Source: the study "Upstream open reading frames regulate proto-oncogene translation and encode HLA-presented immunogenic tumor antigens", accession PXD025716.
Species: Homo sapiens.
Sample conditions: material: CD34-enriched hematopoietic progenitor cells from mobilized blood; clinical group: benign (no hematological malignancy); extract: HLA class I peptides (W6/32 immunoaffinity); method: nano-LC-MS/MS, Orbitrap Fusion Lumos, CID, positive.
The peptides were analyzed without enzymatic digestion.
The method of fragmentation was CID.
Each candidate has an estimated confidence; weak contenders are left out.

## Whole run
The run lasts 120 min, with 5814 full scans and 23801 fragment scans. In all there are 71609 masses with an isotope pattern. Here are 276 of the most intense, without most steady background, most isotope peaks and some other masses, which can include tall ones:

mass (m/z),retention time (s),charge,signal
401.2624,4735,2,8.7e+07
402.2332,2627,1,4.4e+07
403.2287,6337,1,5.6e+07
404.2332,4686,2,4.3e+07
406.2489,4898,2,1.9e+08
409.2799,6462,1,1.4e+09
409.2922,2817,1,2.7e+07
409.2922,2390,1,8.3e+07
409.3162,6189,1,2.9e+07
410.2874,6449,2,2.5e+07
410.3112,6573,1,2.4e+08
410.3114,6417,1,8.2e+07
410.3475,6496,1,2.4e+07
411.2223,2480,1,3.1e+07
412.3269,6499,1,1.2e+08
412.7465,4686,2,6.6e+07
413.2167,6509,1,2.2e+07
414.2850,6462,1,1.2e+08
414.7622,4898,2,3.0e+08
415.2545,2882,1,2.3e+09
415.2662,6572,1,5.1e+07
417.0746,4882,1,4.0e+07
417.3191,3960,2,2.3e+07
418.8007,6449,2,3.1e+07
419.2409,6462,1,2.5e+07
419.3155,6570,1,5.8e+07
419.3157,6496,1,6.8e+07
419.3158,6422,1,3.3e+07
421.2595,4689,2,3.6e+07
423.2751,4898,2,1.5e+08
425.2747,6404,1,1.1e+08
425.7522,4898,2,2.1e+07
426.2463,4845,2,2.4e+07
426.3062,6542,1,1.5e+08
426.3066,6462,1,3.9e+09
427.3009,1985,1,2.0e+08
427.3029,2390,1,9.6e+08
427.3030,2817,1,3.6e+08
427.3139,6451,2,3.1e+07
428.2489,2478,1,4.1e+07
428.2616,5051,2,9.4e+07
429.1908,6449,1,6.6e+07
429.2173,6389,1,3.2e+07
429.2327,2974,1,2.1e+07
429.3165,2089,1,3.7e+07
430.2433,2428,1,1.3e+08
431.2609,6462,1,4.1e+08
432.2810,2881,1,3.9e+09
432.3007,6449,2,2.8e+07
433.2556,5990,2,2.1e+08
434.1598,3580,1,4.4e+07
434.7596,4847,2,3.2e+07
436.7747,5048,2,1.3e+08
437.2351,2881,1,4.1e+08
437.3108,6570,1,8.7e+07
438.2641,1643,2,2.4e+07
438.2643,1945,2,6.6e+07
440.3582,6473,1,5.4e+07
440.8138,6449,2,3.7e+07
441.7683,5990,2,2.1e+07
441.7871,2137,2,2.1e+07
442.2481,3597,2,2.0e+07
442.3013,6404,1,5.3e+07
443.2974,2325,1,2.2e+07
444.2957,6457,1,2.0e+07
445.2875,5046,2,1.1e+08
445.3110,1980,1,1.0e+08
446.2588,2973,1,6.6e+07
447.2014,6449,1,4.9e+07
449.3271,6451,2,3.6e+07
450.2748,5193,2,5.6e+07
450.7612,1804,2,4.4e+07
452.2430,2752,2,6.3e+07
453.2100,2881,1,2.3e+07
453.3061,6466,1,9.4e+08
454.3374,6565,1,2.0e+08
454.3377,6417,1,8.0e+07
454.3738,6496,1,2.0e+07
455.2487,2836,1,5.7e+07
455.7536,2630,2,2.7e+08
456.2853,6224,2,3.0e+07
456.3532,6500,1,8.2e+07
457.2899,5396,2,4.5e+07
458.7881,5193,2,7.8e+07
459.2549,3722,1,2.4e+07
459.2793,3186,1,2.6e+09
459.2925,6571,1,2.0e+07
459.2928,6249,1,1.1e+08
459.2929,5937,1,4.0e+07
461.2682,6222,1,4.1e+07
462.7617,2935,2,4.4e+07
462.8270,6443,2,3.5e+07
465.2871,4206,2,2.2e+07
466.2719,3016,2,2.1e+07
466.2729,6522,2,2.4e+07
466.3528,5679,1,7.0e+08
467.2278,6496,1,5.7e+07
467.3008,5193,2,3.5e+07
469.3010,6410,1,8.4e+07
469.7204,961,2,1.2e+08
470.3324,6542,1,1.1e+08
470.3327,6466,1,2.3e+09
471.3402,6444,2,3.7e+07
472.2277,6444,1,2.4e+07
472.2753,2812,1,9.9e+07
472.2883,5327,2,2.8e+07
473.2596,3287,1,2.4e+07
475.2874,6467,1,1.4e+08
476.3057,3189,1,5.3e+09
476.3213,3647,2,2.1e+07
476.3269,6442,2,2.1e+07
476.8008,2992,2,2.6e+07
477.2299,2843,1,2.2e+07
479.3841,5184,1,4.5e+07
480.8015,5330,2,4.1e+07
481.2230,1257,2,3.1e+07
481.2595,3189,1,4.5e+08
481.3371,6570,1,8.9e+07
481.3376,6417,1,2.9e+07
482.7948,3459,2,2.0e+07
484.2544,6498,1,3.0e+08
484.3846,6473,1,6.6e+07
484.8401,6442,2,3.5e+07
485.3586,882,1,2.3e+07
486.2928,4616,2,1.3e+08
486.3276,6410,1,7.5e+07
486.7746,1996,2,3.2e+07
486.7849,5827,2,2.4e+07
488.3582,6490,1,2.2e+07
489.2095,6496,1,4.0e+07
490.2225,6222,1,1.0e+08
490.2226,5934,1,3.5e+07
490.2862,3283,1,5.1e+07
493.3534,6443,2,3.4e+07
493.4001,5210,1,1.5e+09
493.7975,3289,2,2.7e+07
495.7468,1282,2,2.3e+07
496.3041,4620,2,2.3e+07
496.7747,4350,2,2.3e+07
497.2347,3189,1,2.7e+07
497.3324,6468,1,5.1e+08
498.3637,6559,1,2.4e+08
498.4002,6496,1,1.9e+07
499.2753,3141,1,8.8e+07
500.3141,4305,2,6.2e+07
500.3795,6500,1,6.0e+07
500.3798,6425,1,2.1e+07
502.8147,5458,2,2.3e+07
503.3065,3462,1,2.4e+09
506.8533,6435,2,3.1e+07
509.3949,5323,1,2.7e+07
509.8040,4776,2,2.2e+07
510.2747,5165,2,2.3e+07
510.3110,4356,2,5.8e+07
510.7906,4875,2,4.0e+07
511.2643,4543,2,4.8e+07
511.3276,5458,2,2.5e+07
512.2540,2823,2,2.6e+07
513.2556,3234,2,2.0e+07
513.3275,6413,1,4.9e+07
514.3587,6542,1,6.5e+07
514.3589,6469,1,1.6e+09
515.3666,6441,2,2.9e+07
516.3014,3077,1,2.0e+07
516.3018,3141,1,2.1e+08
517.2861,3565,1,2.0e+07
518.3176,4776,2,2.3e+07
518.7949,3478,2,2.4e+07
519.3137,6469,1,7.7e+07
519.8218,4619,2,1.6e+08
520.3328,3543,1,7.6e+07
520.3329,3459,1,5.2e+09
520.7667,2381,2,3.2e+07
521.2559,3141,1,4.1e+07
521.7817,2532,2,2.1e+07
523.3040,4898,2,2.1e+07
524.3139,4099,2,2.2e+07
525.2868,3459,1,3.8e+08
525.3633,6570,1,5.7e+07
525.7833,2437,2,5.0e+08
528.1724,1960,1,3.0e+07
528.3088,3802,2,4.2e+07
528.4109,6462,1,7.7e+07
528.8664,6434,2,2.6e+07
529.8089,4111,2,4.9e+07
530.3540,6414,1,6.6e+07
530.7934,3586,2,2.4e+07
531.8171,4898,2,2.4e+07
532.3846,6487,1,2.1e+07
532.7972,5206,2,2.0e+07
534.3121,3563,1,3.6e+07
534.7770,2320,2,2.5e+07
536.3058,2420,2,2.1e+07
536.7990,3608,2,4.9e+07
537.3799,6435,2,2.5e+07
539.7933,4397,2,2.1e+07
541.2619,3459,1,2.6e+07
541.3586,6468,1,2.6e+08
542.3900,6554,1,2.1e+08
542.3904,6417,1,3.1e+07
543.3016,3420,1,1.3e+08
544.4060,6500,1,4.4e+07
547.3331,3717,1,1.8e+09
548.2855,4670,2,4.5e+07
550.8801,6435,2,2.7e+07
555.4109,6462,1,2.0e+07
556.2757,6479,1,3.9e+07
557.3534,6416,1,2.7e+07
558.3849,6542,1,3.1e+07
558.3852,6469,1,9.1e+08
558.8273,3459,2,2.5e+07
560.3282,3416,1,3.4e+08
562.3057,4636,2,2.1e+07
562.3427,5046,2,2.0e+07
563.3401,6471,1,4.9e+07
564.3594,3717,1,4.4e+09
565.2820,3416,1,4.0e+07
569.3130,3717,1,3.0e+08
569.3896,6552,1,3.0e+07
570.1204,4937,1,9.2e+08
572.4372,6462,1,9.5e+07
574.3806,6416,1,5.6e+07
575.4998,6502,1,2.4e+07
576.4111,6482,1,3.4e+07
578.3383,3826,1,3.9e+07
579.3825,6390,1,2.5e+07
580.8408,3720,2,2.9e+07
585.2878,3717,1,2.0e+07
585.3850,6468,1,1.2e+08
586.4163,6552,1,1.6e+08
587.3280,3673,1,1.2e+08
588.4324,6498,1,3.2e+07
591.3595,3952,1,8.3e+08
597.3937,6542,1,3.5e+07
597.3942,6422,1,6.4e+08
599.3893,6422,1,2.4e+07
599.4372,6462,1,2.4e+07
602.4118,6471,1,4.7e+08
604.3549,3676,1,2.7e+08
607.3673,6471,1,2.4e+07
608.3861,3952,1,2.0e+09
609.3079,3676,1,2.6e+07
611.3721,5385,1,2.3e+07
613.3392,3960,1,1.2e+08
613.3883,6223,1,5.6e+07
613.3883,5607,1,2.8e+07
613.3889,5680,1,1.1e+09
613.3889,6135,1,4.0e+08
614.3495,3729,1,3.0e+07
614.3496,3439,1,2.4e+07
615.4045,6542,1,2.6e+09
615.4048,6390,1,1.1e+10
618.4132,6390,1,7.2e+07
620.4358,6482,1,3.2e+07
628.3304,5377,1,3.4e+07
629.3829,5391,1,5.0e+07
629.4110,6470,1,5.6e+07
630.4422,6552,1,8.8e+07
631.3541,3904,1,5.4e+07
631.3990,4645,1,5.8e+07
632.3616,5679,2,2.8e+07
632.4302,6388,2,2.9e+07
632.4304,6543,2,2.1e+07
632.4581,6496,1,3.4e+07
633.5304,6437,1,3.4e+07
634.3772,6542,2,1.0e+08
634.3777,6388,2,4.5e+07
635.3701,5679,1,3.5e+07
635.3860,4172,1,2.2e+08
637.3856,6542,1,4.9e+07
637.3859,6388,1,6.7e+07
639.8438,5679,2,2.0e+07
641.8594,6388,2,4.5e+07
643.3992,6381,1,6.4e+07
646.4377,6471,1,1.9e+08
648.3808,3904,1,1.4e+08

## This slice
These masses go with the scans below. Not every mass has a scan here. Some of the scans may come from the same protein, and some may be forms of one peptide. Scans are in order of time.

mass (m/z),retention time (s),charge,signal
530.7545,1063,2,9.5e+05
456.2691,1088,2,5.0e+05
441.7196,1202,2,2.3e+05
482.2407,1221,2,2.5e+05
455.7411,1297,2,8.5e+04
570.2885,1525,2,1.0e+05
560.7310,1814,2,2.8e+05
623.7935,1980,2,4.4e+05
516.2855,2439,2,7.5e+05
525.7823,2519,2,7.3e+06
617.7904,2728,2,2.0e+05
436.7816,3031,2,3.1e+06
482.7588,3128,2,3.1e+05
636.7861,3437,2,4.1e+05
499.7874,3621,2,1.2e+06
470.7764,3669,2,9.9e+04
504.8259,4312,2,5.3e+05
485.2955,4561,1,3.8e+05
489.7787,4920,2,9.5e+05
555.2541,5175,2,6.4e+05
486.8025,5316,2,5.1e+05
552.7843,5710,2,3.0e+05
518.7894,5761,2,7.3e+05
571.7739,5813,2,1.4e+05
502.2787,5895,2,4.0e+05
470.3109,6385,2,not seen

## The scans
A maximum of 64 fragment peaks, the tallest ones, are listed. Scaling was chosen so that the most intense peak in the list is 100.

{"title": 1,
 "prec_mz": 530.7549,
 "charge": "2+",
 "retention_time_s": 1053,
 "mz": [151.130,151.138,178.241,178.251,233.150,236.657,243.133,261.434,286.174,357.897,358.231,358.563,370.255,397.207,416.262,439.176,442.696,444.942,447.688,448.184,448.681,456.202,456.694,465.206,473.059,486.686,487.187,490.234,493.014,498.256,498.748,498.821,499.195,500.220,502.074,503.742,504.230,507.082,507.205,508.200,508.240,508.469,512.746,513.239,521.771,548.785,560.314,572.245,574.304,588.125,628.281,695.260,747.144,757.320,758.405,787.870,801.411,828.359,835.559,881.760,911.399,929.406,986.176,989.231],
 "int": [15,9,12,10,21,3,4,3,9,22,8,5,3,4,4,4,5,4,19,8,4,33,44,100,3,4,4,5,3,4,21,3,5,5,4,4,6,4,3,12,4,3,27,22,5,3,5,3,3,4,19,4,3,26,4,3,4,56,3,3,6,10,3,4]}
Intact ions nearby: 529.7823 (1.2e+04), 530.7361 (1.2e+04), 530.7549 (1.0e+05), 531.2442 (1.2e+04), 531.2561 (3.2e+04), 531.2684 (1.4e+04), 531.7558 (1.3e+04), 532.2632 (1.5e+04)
Identified fragments: 233.150 = y2, 500.220 = b4, 628.281 = b5, 757.320 = b6, 828.359 = b7, 929.406 = b8, 465.206 = b8^2, 286.174 = y3-18, 911.399 = b8-18, 456.202 = b8-18^2, 456.694 = b8-17^2
Match: NRNDQEATL
How sure: 99%
From: Mitogen-activated protein kinase kinase kinase kinase 1 (MAP4K1, Q92918)

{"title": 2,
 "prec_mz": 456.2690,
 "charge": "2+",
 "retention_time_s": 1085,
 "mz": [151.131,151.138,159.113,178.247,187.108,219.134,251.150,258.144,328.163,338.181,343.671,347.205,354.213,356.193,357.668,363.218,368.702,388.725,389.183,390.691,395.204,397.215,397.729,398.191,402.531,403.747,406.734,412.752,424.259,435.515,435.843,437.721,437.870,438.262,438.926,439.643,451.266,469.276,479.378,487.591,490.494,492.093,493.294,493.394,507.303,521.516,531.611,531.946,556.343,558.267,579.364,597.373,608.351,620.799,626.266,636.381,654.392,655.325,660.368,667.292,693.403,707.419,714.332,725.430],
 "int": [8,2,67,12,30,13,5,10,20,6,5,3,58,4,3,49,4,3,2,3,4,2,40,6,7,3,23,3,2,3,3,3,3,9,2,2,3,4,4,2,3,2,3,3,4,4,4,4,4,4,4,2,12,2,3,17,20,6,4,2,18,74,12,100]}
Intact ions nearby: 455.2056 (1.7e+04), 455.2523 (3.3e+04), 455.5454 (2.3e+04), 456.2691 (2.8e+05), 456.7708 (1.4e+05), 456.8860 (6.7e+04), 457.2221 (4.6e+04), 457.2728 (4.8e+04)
Identified fragments: 219.134 = y2, 356.193 = y3, 469.276 = y4, 597.373 = y5, 654.392 = y6, 725.430 = y7, 363.218 = y7^2, 412.752 = y8^2, 187.108 = b2, 258.144 = b3, 556.343 = b6, 693.403 = b7, 347.205 = b7^2, 397.729 = b8^2, 338.181 = y3-18, 451.266 = y4-18, 579.364 = y5-18, 636.381 = y6-18, 707.419 = y7-18, 354.213 = y7-18^2, 403.747 = y8-18^2, 388.725 = b8-18^2, 159.113 = a2, 251.150 = internal IH
Match: SVAGKIHTV
How sure: 99%
From: Stonin-1 (STON1, Q9Y6Q2)

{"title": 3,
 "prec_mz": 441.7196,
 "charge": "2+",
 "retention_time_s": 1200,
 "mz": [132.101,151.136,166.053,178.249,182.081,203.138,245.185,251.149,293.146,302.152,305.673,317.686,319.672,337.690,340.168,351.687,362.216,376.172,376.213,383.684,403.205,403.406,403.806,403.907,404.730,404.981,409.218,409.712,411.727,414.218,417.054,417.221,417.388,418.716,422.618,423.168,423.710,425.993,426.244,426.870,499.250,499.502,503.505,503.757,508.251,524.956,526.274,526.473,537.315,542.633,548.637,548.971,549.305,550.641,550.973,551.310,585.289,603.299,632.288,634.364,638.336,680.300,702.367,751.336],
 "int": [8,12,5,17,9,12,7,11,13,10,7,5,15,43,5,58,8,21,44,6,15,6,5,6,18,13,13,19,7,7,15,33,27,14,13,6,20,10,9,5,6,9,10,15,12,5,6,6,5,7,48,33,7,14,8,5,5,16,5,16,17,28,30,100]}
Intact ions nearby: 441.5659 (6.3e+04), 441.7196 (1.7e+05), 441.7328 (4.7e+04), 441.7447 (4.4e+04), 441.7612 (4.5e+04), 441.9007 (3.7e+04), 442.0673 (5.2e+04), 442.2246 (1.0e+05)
Identified fragments: 132.101 = y1, 203.138 = y2, 632.288 = y6, 251.149 = b2, 508.251 = b4, 680.300 = b6, 751.336 = b7, 376.172 = b7^2
Match: IHQEGDAL
How sure: 98%
From: Lysine-rich nucleolar protein 1 (KNOP1, Q1ED39)

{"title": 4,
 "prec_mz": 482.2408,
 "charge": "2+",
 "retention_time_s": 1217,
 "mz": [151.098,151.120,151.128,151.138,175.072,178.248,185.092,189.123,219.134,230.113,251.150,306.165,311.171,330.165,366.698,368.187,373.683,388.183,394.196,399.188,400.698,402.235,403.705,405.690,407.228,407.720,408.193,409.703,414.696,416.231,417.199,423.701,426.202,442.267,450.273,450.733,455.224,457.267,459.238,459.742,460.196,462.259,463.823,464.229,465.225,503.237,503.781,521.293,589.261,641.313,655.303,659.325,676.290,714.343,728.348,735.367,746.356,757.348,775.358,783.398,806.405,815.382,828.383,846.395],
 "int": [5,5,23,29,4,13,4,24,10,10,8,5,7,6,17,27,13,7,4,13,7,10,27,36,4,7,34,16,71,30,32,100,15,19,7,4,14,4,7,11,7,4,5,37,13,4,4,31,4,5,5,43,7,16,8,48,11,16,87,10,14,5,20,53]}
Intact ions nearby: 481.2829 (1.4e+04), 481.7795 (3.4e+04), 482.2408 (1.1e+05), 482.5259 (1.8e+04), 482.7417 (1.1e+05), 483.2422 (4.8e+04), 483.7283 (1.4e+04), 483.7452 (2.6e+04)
Identified fragments: 189.123 = y2, 462.259 = y5, 589.261 = b5, 676.290 = b6, 775.358 = b7, 388.183 = b7^2, 846.395 = b8, 423.701 = b8^2, 757.348 = b7-18, 828.383 = b8-18, 414.696 = b8-18^2
Match: ERDTSSVAV
How sure: 99%
From: RNA polymerase II-associated protein 1 (RPAP1, Q9BWH6)

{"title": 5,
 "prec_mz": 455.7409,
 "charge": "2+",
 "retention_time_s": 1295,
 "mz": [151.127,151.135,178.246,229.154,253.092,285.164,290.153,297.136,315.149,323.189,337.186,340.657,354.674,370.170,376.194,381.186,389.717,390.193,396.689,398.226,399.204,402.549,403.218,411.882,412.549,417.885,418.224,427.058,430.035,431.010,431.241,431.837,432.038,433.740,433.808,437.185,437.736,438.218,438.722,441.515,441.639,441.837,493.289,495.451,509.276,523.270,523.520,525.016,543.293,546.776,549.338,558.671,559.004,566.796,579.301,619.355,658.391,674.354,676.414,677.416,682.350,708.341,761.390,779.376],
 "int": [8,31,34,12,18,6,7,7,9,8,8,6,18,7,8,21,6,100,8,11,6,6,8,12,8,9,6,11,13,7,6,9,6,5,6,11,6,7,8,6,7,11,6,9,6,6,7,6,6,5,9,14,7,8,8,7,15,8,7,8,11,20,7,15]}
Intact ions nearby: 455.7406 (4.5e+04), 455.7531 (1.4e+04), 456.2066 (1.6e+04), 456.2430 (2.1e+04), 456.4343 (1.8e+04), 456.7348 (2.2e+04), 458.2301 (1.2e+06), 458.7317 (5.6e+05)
Identified fragments: 403.218 = y4, 658.391 = y6, 398.226 = y7^2, 253.092 = b2, 579.301 = b5, 290.153 = b5^2, 708.341 = b6, 354.674 = b6^2, 779.376 = b7, 390.193 = b7^2, 389.717 = y7-17^2, 381.186 = b7-18^2
Match: DHRVAEAL
How sure: 95%
From: Arginine vasopressin-induced protein 1 (AVPI1, Q5T686)

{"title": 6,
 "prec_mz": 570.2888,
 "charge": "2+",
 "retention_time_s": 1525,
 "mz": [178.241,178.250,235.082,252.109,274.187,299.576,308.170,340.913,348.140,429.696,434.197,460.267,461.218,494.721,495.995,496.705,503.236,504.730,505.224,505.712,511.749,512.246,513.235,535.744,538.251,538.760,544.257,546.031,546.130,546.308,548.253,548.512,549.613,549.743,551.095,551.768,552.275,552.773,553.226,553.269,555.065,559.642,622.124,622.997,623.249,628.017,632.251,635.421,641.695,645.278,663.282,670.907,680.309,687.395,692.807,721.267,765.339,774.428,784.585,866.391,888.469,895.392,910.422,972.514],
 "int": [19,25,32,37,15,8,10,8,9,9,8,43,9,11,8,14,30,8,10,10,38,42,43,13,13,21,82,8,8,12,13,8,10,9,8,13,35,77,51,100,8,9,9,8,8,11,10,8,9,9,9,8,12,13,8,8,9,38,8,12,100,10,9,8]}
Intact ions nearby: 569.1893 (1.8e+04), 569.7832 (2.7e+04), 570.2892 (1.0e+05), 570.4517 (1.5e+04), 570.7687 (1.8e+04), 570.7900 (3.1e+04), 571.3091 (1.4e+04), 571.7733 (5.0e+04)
Identified fragments: 274.187 = y2, 460.267 = y3, 687.395 = y5, 774.428 = y6, 888.469 = y7, 252.109 = b2, 680.309 = b6, 866.391 = b7, 511.749 = b8^2, 235.082 = b2-17, 348.140 = b3-18, 663.282 = b6-17, 503.236 = b8-17^2, 512.246 = b8^2 M+1
Match: NHNSQVWRV
How sure: 99%
From: Nucleoporin SEH1 (SEH1L, Q96EE3)

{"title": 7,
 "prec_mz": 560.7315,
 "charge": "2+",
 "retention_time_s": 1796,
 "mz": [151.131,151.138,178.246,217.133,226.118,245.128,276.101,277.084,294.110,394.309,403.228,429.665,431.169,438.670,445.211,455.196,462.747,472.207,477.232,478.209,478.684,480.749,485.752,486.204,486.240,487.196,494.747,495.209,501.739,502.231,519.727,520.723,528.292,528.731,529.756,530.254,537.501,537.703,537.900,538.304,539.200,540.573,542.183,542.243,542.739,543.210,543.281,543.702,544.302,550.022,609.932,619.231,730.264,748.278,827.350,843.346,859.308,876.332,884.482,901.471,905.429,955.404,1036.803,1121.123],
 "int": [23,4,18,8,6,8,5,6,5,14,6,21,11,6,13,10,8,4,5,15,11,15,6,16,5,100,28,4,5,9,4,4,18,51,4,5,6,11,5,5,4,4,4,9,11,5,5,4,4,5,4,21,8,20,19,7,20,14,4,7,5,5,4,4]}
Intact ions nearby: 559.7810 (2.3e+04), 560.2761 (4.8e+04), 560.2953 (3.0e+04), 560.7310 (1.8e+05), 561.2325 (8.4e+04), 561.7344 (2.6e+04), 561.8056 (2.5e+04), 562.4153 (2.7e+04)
Identified fragments: 294.110 = y2, 431.169 = y3, 619.231 = y5, 748.278 = y6, 876.332 = y7, 438.670 = y7^2, 487.196 = y8^2, 245.128 = b2, 502.231 = b4, 827.350 = b7, 955.404 = b8, 478.209 = b8^2, 276.101 = y2-18, 277.084 = y2-17, 730.264 = y6-18, 859.308 = y7-17, 429.665 = y7-18^2, 455.196 = y8-64^2, 478.684 = y8-17^2, 217.133 = a2, 528.731 = prec-64^2, 226.118 = internal PQ
Match: FPQEGMHQM[Oxidation]
How sure: 99%
From: SWI/SNF-related matrix-associated actin-dependent regulator of chromatin subfamily A member 2 (SMARCA2, P51531)

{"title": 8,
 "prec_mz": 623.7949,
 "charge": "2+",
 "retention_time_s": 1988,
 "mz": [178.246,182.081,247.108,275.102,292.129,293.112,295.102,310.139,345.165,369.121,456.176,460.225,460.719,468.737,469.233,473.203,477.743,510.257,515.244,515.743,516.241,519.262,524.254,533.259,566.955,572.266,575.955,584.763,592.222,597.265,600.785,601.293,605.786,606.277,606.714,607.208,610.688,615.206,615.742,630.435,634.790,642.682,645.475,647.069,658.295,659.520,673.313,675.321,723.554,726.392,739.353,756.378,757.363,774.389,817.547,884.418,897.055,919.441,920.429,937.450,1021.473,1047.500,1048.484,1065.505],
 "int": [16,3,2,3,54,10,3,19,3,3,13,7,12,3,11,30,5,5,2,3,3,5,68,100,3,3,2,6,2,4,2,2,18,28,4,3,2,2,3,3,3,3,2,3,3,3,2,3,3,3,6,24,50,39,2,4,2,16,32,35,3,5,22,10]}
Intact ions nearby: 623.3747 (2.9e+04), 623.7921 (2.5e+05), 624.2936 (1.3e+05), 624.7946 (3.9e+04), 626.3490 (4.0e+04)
Identified fragments: 182.081 = y1, 310.139 = y2, 473.203 = y3, 572.266 = y4, 673.313 = y5, 884.418 = y7, 1021.473 = y8, 460.225 = b4, 675.321 = b6, 774.389 = b7, 937.450 = b8, 469.233 = b8^2, 1065.505 = b9, 533.259 = b9^2, 292.129 = y2-18, 293.112 = y2-17, 456.176 = y3-17, 345.165 = b3-18, 658.295 = b6-17, 756.378 = b7-18, 757.363 = b7-17, 919.441 = b8-18, 920.429 = b8-17, 460.719 = b8-17^2, 1047.500 = b9-18, 1048.484 = b9-17, 524.254 = b9-18^2
Match: QPHPNTVYQY
How sure: 99%
From: Stathmin-3 (STMN3, Q9NZ72)

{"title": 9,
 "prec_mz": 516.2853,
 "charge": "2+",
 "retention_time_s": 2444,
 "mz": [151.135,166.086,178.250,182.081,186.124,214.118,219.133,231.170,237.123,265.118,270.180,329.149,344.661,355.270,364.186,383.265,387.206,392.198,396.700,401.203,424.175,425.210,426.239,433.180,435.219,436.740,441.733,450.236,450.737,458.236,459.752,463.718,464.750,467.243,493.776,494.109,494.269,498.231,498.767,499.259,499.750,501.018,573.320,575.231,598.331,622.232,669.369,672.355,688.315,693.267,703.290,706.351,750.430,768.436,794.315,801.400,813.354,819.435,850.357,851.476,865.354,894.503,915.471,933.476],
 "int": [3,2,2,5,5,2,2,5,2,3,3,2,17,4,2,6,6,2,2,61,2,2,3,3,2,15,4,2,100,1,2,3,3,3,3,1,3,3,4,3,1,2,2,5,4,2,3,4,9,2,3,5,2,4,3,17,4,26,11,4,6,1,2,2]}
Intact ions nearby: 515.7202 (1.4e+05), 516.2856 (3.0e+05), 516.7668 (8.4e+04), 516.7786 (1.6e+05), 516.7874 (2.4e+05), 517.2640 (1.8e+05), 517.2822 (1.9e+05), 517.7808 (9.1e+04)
Identified fragments: 231.170 = y2, 894.503 = y8, 688.315 = b6, 344.661 = b6^2, 801.400 = b7, 401.203 = b7^2, 450.737 = b8^2, 392.198 = b7-18^2, 441.733 = b8-18^2, 383.265 = internal AVLV
Match: HDQHAVLVL
How sure: 60%
Lower-ranked matches: HQDGHLLVL, probability 5%

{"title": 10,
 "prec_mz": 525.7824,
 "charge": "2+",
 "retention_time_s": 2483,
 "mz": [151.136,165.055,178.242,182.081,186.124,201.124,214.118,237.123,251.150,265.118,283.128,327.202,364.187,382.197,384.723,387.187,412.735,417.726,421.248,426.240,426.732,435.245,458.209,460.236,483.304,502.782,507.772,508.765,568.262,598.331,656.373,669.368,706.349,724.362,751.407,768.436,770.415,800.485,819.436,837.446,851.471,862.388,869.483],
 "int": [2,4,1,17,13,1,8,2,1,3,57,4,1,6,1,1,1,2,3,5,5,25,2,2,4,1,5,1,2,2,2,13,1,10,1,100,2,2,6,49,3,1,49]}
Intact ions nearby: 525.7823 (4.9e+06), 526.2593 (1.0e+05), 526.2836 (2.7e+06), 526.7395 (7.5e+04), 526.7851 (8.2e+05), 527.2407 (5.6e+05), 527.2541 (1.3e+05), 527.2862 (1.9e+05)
Identified fragments: 182.081 = y1, 283.128 = y2, 382.197 = y3, 568.262 = y5, 724.362 = y6, 837.446 = y7, 214.118 = b2, 327.202 = b3, 483.304 = b4, 598.331 = b5, 669.368 = b6, 768.436 = b7, 384.723 = b7^2, 869.483 = b8, 435.245 = b8^2, 265.118 = y2-18, 364.187 = y3-18, 706.349 = y6-18, 819.436 = y7-18, 751.407 = b7-17, 851.471 = b8-18, 426.240 = b8-18^2, 426.732 = b8-17^2, 186.124 = a2, 201.124 = internal VT, 387.187 = internal DAVT
Match: NVIRDAVTY
How sure: 99%
From: Histone H4 (H4C1, P62805)

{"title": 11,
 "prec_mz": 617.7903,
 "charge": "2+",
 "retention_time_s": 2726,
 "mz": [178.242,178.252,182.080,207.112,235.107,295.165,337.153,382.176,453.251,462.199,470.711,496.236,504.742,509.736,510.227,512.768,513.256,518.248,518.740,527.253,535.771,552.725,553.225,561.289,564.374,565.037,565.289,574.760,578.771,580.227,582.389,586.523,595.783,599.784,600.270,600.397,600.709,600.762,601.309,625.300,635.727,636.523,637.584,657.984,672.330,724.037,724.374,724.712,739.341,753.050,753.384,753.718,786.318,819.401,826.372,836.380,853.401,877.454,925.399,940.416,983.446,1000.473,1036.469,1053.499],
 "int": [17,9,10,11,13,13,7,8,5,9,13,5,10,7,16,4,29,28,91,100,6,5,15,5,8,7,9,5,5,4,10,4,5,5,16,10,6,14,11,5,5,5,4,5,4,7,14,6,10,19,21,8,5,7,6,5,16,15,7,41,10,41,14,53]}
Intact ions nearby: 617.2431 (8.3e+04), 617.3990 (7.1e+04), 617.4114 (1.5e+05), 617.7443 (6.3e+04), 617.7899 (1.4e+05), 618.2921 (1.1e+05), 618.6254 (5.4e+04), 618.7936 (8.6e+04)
Identified fragments: 182.080 = y1, 295.165 = y2, 496.236 = y4, 853.401 = y7, 1000.473 = y8, 235.107 = b2, 382.176 = b3, 625.300 = b5, 739.341 = b6, 826.372 = b7, 940.416 = b8, 470.711 = b8^2, 1053.499 = b9, 527.253 = b9^2, 836.380 = y7-17, 983.446 = y8-17, 462.199 = b8-17^2, 1036.469 = b9-17, 518.248 = b9-18^2, 518.740 = b9-17^2, 207.112 = a2
Match: YAFKDNSNLY
How sure: 90%
Lower-ranked matches: FSFKDNSNLY, probability 5%
From: cAMP-dependent protein kinase catalytic subunit beta (PRKACB, P22694)

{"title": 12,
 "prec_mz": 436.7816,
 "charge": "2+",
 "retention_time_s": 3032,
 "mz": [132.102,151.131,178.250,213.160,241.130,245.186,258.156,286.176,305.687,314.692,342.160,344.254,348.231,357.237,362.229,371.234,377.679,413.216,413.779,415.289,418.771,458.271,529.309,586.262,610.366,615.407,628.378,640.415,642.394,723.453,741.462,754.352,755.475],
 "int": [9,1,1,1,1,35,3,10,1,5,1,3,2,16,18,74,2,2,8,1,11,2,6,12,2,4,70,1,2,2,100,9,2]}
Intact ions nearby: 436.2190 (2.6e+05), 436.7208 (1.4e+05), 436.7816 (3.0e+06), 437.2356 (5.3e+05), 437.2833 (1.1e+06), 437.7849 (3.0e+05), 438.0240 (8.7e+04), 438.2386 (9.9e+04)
Identified fragments: 132.102 = y1, 245.186 = y2, 344.254 = y3, 415.289 = y4, 615.407 = y6, 258.156 = b2, 458.271 = b4, 529.309 = b5, 628.378 = b6, 314.692 = b6^2, 741.462 = b7, 241.130 = b2-17, 610.366 = b6-18, 305.687 = b6-18^2, 723.453 = b7-18, 362.229 = b7-18^2, 213.160 = internal VL
Match: TRISAVLL
How sure: 99%
From: T-complex protein 11-like protein 2 (TCP11L2, Q8N4U5)

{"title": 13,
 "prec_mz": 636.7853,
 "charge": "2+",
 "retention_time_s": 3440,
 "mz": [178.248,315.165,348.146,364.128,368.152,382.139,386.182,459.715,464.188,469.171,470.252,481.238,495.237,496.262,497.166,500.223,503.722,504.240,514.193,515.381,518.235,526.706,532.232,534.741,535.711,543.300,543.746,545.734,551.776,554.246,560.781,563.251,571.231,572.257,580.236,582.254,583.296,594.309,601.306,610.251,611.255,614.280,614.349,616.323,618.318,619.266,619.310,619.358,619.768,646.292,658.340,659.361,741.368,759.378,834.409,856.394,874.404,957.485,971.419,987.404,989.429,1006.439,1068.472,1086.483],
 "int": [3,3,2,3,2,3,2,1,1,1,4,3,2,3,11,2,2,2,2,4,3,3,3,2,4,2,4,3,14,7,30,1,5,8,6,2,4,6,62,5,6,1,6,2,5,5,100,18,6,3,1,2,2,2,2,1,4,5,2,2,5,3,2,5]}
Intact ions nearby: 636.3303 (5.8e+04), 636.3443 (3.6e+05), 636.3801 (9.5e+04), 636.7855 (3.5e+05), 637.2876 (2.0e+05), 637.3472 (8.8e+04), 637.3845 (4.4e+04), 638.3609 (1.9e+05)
Identified fragments: 518.235 = y4, 646.292 = y5, 759.378 = y6, 874.404 = y7, 989.429 = y8, 1086.483 = y9, 543.746 = y9^2, 514.193 = b4, 1006.439 = b8, 503.722 = b8^2, 554.246 = b9^2, 386.182 = y3-18, 500.223 = y4-18, 741.368 = y6-18, 856.394 = y7-18, 971.419 = y8-18, 1068.472 = y9-18, 534.741 = y9-18^2, 545.734 = b9-17^2
Match: WPDDLQNHTF
How sure: 90%
From: HLA class II histocompatibility antigen, DM alpha chain (HLA-DMA, P28067)

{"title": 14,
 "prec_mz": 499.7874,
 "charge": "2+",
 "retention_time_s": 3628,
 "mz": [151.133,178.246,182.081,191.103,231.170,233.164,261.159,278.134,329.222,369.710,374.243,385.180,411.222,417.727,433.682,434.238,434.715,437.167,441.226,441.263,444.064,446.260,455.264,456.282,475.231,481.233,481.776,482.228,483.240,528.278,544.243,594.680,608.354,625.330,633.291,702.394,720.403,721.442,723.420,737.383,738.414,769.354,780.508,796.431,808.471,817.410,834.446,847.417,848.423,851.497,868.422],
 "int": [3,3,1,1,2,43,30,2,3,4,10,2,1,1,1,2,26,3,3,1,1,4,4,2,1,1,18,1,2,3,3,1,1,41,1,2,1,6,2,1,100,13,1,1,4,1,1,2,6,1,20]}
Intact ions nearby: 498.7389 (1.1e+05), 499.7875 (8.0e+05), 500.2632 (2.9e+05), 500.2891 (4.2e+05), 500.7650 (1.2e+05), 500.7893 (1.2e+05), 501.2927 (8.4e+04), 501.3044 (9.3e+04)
Identified fragments: 191.103 = y2, 278.134 = y3, 528.278 = y5, 625.330 = y6, 738.414 = y7, 369.710 = y7^2, 851.497 = y8, 261.159 = b2, 374.243 = b3, 608.354 = b5, 721.442 = b6, 808.471 = b7, 455.264 = b8^2, 720.403 = y7-18, 446.260 = b8-18^2, 233.164 = a2
Match: FILPHISTA
How sure: 99%
From: Cytosolic iron-sulfur assembly component 3 (CIAO3, Q9H6Q4)

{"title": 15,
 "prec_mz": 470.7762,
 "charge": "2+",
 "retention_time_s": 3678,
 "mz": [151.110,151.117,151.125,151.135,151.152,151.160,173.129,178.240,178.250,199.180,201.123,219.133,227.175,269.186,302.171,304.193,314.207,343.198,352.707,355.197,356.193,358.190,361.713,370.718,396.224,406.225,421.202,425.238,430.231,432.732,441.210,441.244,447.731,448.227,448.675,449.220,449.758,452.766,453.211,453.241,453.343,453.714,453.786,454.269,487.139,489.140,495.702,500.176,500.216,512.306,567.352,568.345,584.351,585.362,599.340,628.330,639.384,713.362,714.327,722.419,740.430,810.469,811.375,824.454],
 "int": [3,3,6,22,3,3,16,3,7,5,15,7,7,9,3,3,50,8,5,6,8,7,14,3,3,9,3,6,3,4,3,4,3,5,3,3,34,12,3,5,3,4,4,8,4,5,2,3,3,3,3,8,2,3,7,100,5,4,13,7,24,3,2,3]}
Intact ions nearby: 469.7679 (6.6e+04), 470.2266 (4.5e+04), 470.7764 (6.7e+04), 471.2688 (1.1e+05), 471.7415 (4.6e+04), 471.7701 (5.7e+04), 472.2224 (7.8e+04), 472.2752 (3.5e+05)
Identified fragments: 219.133 = y2, 356.193 = y3, 568.345 = y5, 639.384 = y6, 740.430 = y7, 370.718 = y7^2, 201.123 = b2, 302.171 = b3, 585.362 = b6, 722.419 = b7, 361.713 = b7^2, 355.197 = b4-18, 454.269 = b5-18, 567.352 = b6-18, 352.707 = b7-18^2, 396.224 = b8-18^2, 173.129 = a2
Match: SLTAVLHSL
How sure: 99%
From: 52 kDa repressor of the inhibitor of the protein kinase (THAP12, O43422)
Looks chimeric with: SLIPTSPQV/2 at m/z 471.27, with 314.207 = b3, 343.198 = y3, 430.231 = y4, 512.306 = b5, 599.340 = b6, 628.330 = y6, 824.454 = b8

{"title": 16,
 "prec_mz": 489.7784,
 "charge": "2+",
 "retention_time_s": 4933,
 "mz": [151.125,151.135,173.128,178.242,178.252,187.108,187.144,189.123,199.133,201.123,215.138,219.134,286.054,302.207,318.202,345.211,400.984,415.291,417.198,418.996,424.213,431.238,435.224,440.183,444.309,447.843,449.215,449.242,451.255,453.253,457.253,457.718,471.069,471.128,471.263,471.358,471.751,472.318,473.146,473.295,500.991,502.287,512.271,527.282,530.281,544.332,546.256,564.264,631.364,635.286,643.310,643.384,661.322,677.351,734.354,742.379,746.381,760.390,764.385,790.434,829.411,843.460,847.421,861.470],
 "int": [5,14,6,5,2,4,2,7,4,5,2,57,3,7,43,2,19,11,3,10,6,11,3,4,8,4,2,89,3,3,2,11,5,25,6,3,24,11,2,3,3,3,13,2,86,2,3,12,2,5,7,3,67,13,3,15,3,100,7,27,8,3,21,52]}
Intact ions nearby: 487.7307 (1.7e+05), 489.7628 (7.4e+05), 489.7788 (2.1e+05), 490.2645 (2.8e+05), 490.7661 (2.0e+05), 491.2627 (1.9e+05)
Identified fragments: 189.123 = y2, 302.207 = y3, 415.291 = y4, 544.332 = y5, 631.364 = y6, 435.224 = b4, 564.264 = b5, 677.351 = b6, 790.434 = b7, 861.470 = b8, 546.256 = b5-18, 843.460 = b8-18
Match: ALYSELLAV
How sure: 95%
From: E3 ubiquitin-protein ligase UBR5 (UBR5, O95071)
Looks chimeric with: TLSDIMVSL/2 at m/z 489.76, with 215.138 = b2, 219.134 = y2, 318.202 = y3, 417.198 = b4, 449.242 = y4, 530.281 = b5, 661.322 = b6, 760.390 = b7, 764.385 = y7, 847.421 = b8

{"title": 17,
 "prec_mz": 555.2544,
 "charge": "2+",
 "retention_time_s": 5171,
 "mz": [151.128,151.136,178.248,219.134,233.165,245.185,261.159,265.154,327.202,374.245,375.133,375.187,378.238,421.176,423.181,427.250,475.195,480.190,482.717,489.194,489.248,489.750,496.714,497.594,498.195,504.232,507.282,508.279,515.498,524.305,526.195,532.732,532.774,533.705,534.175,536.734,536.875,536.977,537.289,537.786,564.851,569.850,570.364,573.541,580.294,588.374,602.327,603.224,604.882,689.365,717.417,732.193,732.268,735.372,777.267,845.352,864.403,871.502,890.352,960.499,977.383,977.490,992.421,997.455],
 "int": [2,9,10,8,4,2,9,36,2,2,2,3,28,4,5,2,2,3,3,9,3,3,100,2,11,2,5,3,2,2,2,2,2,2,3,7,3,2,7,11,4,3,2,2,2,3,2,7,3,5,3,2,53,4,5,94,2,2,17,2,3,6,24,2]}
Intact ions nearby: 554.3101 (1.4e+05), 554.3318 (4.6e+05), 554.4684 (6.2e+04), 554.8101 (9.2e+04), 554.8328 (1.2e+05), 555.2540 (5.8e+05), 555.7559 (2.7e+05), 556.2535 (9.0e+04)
Identified fragments: 265.154 = y2, 378.238 = y3, 507.282 = y4, 735.372 = y6, 375.133 = b3, 603.224 = b5, 732.268 = b6, 845.352 = b7, 992.421 = b8, 233.165 = internal IF-28, 261.159 = internal IF
Match: MQDPMEIFV
How sure: 99%
From: Spliceosome RNA helicase DDX39B (DDX39B, Q13838)

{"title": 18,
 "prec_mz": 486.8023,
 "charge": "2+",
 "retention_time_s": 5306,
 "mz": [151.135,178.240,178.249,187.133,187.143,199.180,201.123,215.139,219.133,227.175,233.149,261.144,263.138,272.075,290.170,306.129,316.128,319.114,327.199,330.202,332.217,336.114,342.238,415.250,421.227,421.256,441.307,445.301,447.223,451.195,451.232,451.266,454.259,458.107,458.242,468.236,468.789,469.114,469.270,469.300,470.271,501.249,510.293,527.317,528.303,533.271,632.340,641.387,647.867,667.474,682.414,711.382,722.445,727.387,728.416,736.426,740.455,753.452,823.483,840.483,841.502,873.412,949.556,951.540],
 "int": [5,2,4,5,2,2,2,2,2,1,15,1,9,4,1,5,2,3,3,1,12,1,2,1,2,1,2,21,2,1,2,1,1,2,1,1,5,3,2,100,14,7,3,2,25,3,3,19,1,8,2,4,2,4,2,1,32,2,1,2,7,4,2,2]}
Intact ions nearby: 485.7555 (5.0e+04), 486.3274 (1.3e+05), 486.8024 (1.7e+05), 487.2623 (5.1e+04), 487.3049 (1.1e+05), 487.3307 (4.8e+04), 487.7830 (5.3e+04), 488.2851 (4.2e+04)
Identified fragments: 233.149 = y2, 332.217 = y3, 445.301 = y4, 227.175 = b2, 528.303 = b5, 641.387 = b6, 740.455 = b7, 841.502 = b8, 215.139 = y2-18, 728.416 = y7-18, 510.293 = b5-18, 722.445 = b7-18, 823.483 = b8-18, 199.180 = a2
Match: LLDSVLVTL
How sure: 98%
From: Fanconi anemia core complex-associated protein 100 (FAAP100, Q0VG06)

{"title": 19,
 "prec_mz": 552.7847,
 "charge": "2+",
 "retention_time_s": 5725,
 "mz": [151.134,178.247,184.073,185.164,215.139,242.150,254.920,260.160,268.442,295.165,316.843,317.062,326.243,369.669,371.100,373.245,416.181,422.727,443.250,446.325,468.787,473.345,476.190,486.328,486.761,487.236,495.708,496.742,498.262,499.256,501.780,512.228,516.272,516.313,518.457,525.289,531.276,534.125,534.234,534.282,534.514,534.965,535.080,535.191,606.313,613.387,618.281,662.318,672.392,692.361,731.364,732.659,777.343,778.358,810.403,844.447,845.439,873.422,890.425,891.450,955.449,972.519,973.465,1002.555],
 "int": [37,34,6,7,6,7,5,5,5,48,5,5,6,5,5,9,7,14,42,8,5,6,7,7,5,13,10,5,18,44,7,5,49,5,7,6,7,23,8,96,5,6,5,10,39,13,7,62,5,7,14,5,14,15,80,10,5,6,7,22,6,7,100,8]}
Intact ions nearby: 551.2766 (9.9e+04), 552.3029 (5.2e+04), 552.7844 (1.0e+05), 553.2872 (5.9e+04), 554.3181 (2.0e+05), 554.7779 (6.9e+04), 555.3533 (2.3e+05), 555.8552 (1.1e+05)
Identified fragments: 295.165 = y2, 499.256 = y4, 662.318 = y5, 777.343 = y6, 890.425 = y7, 215.139 = b2, 443.250 = b4, 606.313 = b5, 810.403 = b7, 973.465 = b8, 955.449 = b8-18
Match: TLLDYGFYL
How sure: 99%
From: Amyloid protein-binding protein 2 (APPBP2, Q92624)

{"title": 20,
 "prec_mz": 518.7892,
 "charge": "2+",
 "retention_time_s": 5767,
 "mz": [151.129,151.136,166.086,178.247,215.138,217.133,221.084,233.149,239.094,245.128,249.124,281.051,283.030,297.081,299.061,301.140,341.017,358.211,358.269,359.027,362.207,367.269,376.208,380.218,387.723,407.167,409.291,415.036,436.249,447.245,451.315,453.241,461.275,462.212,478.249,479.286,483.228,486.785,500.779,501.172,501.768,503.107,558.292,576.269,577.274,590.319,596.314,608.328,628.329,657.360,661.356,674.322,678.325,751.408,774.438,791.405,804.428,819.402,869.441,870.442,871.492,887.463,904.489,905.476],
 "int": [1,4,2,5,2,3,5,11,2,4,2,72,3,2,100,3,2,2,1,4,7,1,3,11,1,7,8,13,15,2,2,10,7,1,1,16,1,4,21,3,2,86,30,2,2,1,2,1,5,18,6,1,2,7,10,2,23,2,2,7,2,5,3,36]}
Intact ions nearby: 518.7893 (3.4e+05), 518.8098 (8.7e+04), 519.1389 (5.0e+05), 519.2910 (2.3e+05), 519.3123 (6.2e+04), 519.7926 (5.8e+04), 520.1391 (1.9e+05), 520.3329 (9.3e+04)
Identified fragments: 233.149 = y2, 380.218 = y3, 479.286 = y4, 608.328 = y5, 245.128 = b2, 358.211 = b3, 558.292 = b5, 657.360 = b6, 804.428 = b7, 905.476 = b8, 215.138 = y2-18, 362.207 = y3-18, 461.275 = y4-18, 590.319 = y5-18, 661.356 = y6-18, 774.438 = y7-18, 871.492 = y8-18, 887.463 = b8-18, 217.133 = a2
Match: FPIAEVFTL
How sure: 99%
From: HLA class II histocompatibility antigen, DM alpha chain (HLA-DMA, P28067)

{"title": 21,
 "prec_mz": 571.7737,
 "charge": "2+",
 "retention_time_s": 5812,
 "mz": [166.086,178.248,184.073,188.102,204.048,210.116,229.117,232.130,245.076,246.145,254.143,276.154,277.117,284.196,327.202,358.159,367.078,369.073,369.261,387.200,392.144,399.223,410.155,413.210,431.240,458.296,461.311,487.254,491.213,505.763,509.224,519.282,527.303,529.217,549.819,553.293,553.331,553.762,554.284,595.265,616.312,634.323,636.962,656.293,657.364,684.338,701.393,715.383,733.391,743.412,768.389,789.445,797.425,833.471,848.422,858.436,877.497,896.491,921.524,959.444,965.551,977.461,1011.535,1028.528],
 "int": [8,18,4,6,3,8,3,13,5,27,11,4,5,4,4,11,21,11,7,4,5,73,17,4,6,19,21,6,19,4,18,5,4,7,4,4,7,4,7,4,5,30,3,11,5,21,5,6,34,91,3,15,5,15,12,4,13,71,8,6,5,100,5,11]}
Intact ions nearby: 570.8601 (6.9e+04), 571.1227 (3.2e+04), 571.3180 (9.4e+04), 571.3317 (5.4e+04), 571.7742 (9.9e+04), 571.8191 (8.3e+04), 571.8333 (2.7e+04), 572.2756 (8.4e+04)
Identified fragments: 166.086 = y1, 410.155 = y3, 509.224 = y4, 656.293 = y5, 487.254 = b4, 634.323 = b5, 733.391 = b6, 848.422 = b7, 977.461 = b8, 277.117 = y2-18, 392.144 = y3-18, 491.213 = y4-18, 616.312 = b5-18, 715.383 = b6-18, 959.444 = b8-18
Match: EPFLFVDEF
How sure: 99%
From: 1-phosphatidylinositol 4,5-bisphosphate phosphodiesterase gamma-2 (PLCG2, P16885)

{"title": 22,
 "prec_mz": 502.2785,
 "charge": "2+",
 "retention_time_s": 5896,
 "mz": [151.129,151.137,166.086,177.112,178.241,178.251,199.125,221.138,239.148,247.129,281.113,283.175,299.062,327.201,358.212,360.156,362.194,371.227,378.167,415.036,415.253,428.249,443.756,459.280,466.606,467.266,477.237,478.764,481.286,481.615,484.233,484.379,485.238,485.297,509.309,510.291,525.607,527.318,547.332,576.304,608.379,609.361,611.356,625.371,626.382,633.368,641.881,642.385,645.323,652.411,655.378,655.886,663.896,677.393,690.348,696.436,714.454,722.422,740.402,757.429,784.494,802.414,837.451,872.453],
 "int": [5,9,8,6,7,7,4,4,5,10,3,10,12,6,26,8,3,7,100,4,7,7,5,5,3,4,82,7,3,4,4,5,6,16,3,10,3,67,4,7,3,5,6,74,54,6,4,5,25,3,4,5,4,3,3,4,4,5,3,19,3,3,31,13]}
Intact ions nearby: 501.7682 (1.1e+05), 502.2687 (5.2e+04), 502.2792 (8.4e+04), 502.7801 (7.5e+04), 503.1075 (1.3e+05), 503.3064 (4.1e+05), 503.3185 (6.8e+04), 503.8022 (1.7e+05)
Identified fragments: 247.129 = y2, 378.167 = y3, 477.237 = y4, 576.304 = y5, 690.348 = y6, 428.249 = b4, 527.318 = b5, 626.382 = b6, 757.429 = b7, 872.453 = b8, 360.156 = y3-18, 509.309 = b5-18, 510.291 = b5-17, 608.379 = b6-18, 609.361 = b6-17, 740.402 = b7-17, 327.201 = internal LNV
Match: SLLNVVMDL
How sure: 99%
From: Chromodomain-helicase-DNA-binding protein 4 (CHD4, Q14839)
Looks chimeric with: FPLPGLPDF/2 at m/z 501.77, with 166.086 = y1, 281.113 = y2, 358.212 = b3, 625.371 = b6, 645.323 = y6, 722.422 = b7, 837.451 = b8

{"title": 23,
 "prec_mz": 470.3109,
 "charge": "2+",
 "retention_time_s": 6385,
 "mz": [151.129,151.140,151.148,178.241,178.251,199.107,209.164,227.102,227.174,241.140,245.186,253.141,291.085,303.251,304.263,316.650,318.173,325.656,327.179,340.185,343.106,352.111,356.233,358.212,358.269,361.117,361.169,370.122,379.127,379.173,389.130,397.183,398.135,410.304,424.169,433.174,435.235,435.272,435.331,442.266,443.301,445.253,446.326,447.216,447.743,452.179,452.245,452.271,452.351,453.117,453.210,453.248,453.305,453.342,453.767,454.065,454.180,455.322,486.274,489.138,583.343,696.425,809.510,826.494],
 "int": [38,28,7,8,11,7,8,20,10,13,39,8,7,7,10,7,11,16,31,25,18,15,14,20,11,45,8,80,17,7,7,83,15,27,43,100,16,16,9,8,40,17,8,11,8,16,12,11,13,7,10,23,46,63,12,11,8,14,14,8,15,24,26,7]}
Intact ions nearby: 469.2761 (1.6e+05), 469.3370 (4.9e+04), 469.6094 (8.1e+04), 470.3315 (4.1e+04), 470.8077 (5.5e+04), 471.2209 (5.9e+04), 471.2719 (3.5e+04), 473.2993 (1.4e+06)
Identified fragments: nothing assigned
Match: unidentified

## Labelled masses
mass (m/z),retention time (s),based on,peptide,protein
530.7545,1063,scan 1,NRNDQEATL,MAP4K1
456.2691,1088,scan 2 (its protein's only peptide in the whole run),SVAGKIHTV,STON1 (rests on one peptide)
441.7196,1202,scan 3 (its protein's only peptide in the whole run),IHQEGDAL,KNOP1 (rests on one peptide)
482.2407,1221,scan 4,ERDTSSVAV,RPAP1
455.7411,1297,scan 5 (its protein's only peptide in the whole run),DHRVAEAL,AVPI1 (rests on one peptide)
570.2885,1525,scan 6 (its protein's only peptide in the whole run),NHNSQVWRV,SEH1L (rests on one peptide)
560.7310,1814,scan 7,FPQEGMHQM[Oxidation],SMARCA2
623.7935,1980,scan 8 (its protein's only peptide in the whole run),QPHPNTVYQY,STMN3 (rests on one peptide)
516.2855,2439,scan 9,HDQHAVLVL (uncertain),-
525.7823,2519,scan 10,NVIRDAVTY,H4C1
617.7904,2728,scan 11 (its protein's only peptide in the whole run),YAFKDNSNLY,PRKACB (rests on one peptide)
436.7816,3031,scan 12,TRISAVLL,TCP11L2
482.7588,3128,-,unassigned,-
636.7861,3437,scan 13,WPDDLQNHTF,HLA-DMA
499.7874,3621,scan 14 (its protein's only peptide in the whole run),FILPHISTA,CIAO3 (rests on one peptide)
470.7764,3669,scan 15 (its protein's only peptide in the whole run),SLTAVLHSL,THAP12 (rests on one peptide)
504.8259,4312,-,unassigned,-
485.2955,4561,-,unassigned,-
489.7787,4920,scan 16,ALYSELLAV,UBR5
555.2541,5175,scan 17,MQDPMEIFV,DDX39B
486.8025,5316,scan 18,LLDSVLVTL,FAAP100
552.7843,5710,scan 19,TLLDYGFYL,APPBP2
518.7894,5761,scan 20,FPIAEVFTL,HLA-DMA
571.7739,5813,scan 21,EPFLFVDEF,PLCG2
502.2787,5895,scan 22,SLLNVVMDL,CHD4
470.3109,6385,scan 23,unassigned,-

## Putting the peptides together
- Scans 13 and 20: 2 peptides of HLA class II histocompatibility antigen, DM alpha chain (HLA-DMA, P28067). These scans cover residues 35-44 and 126-134 of its 261 residues.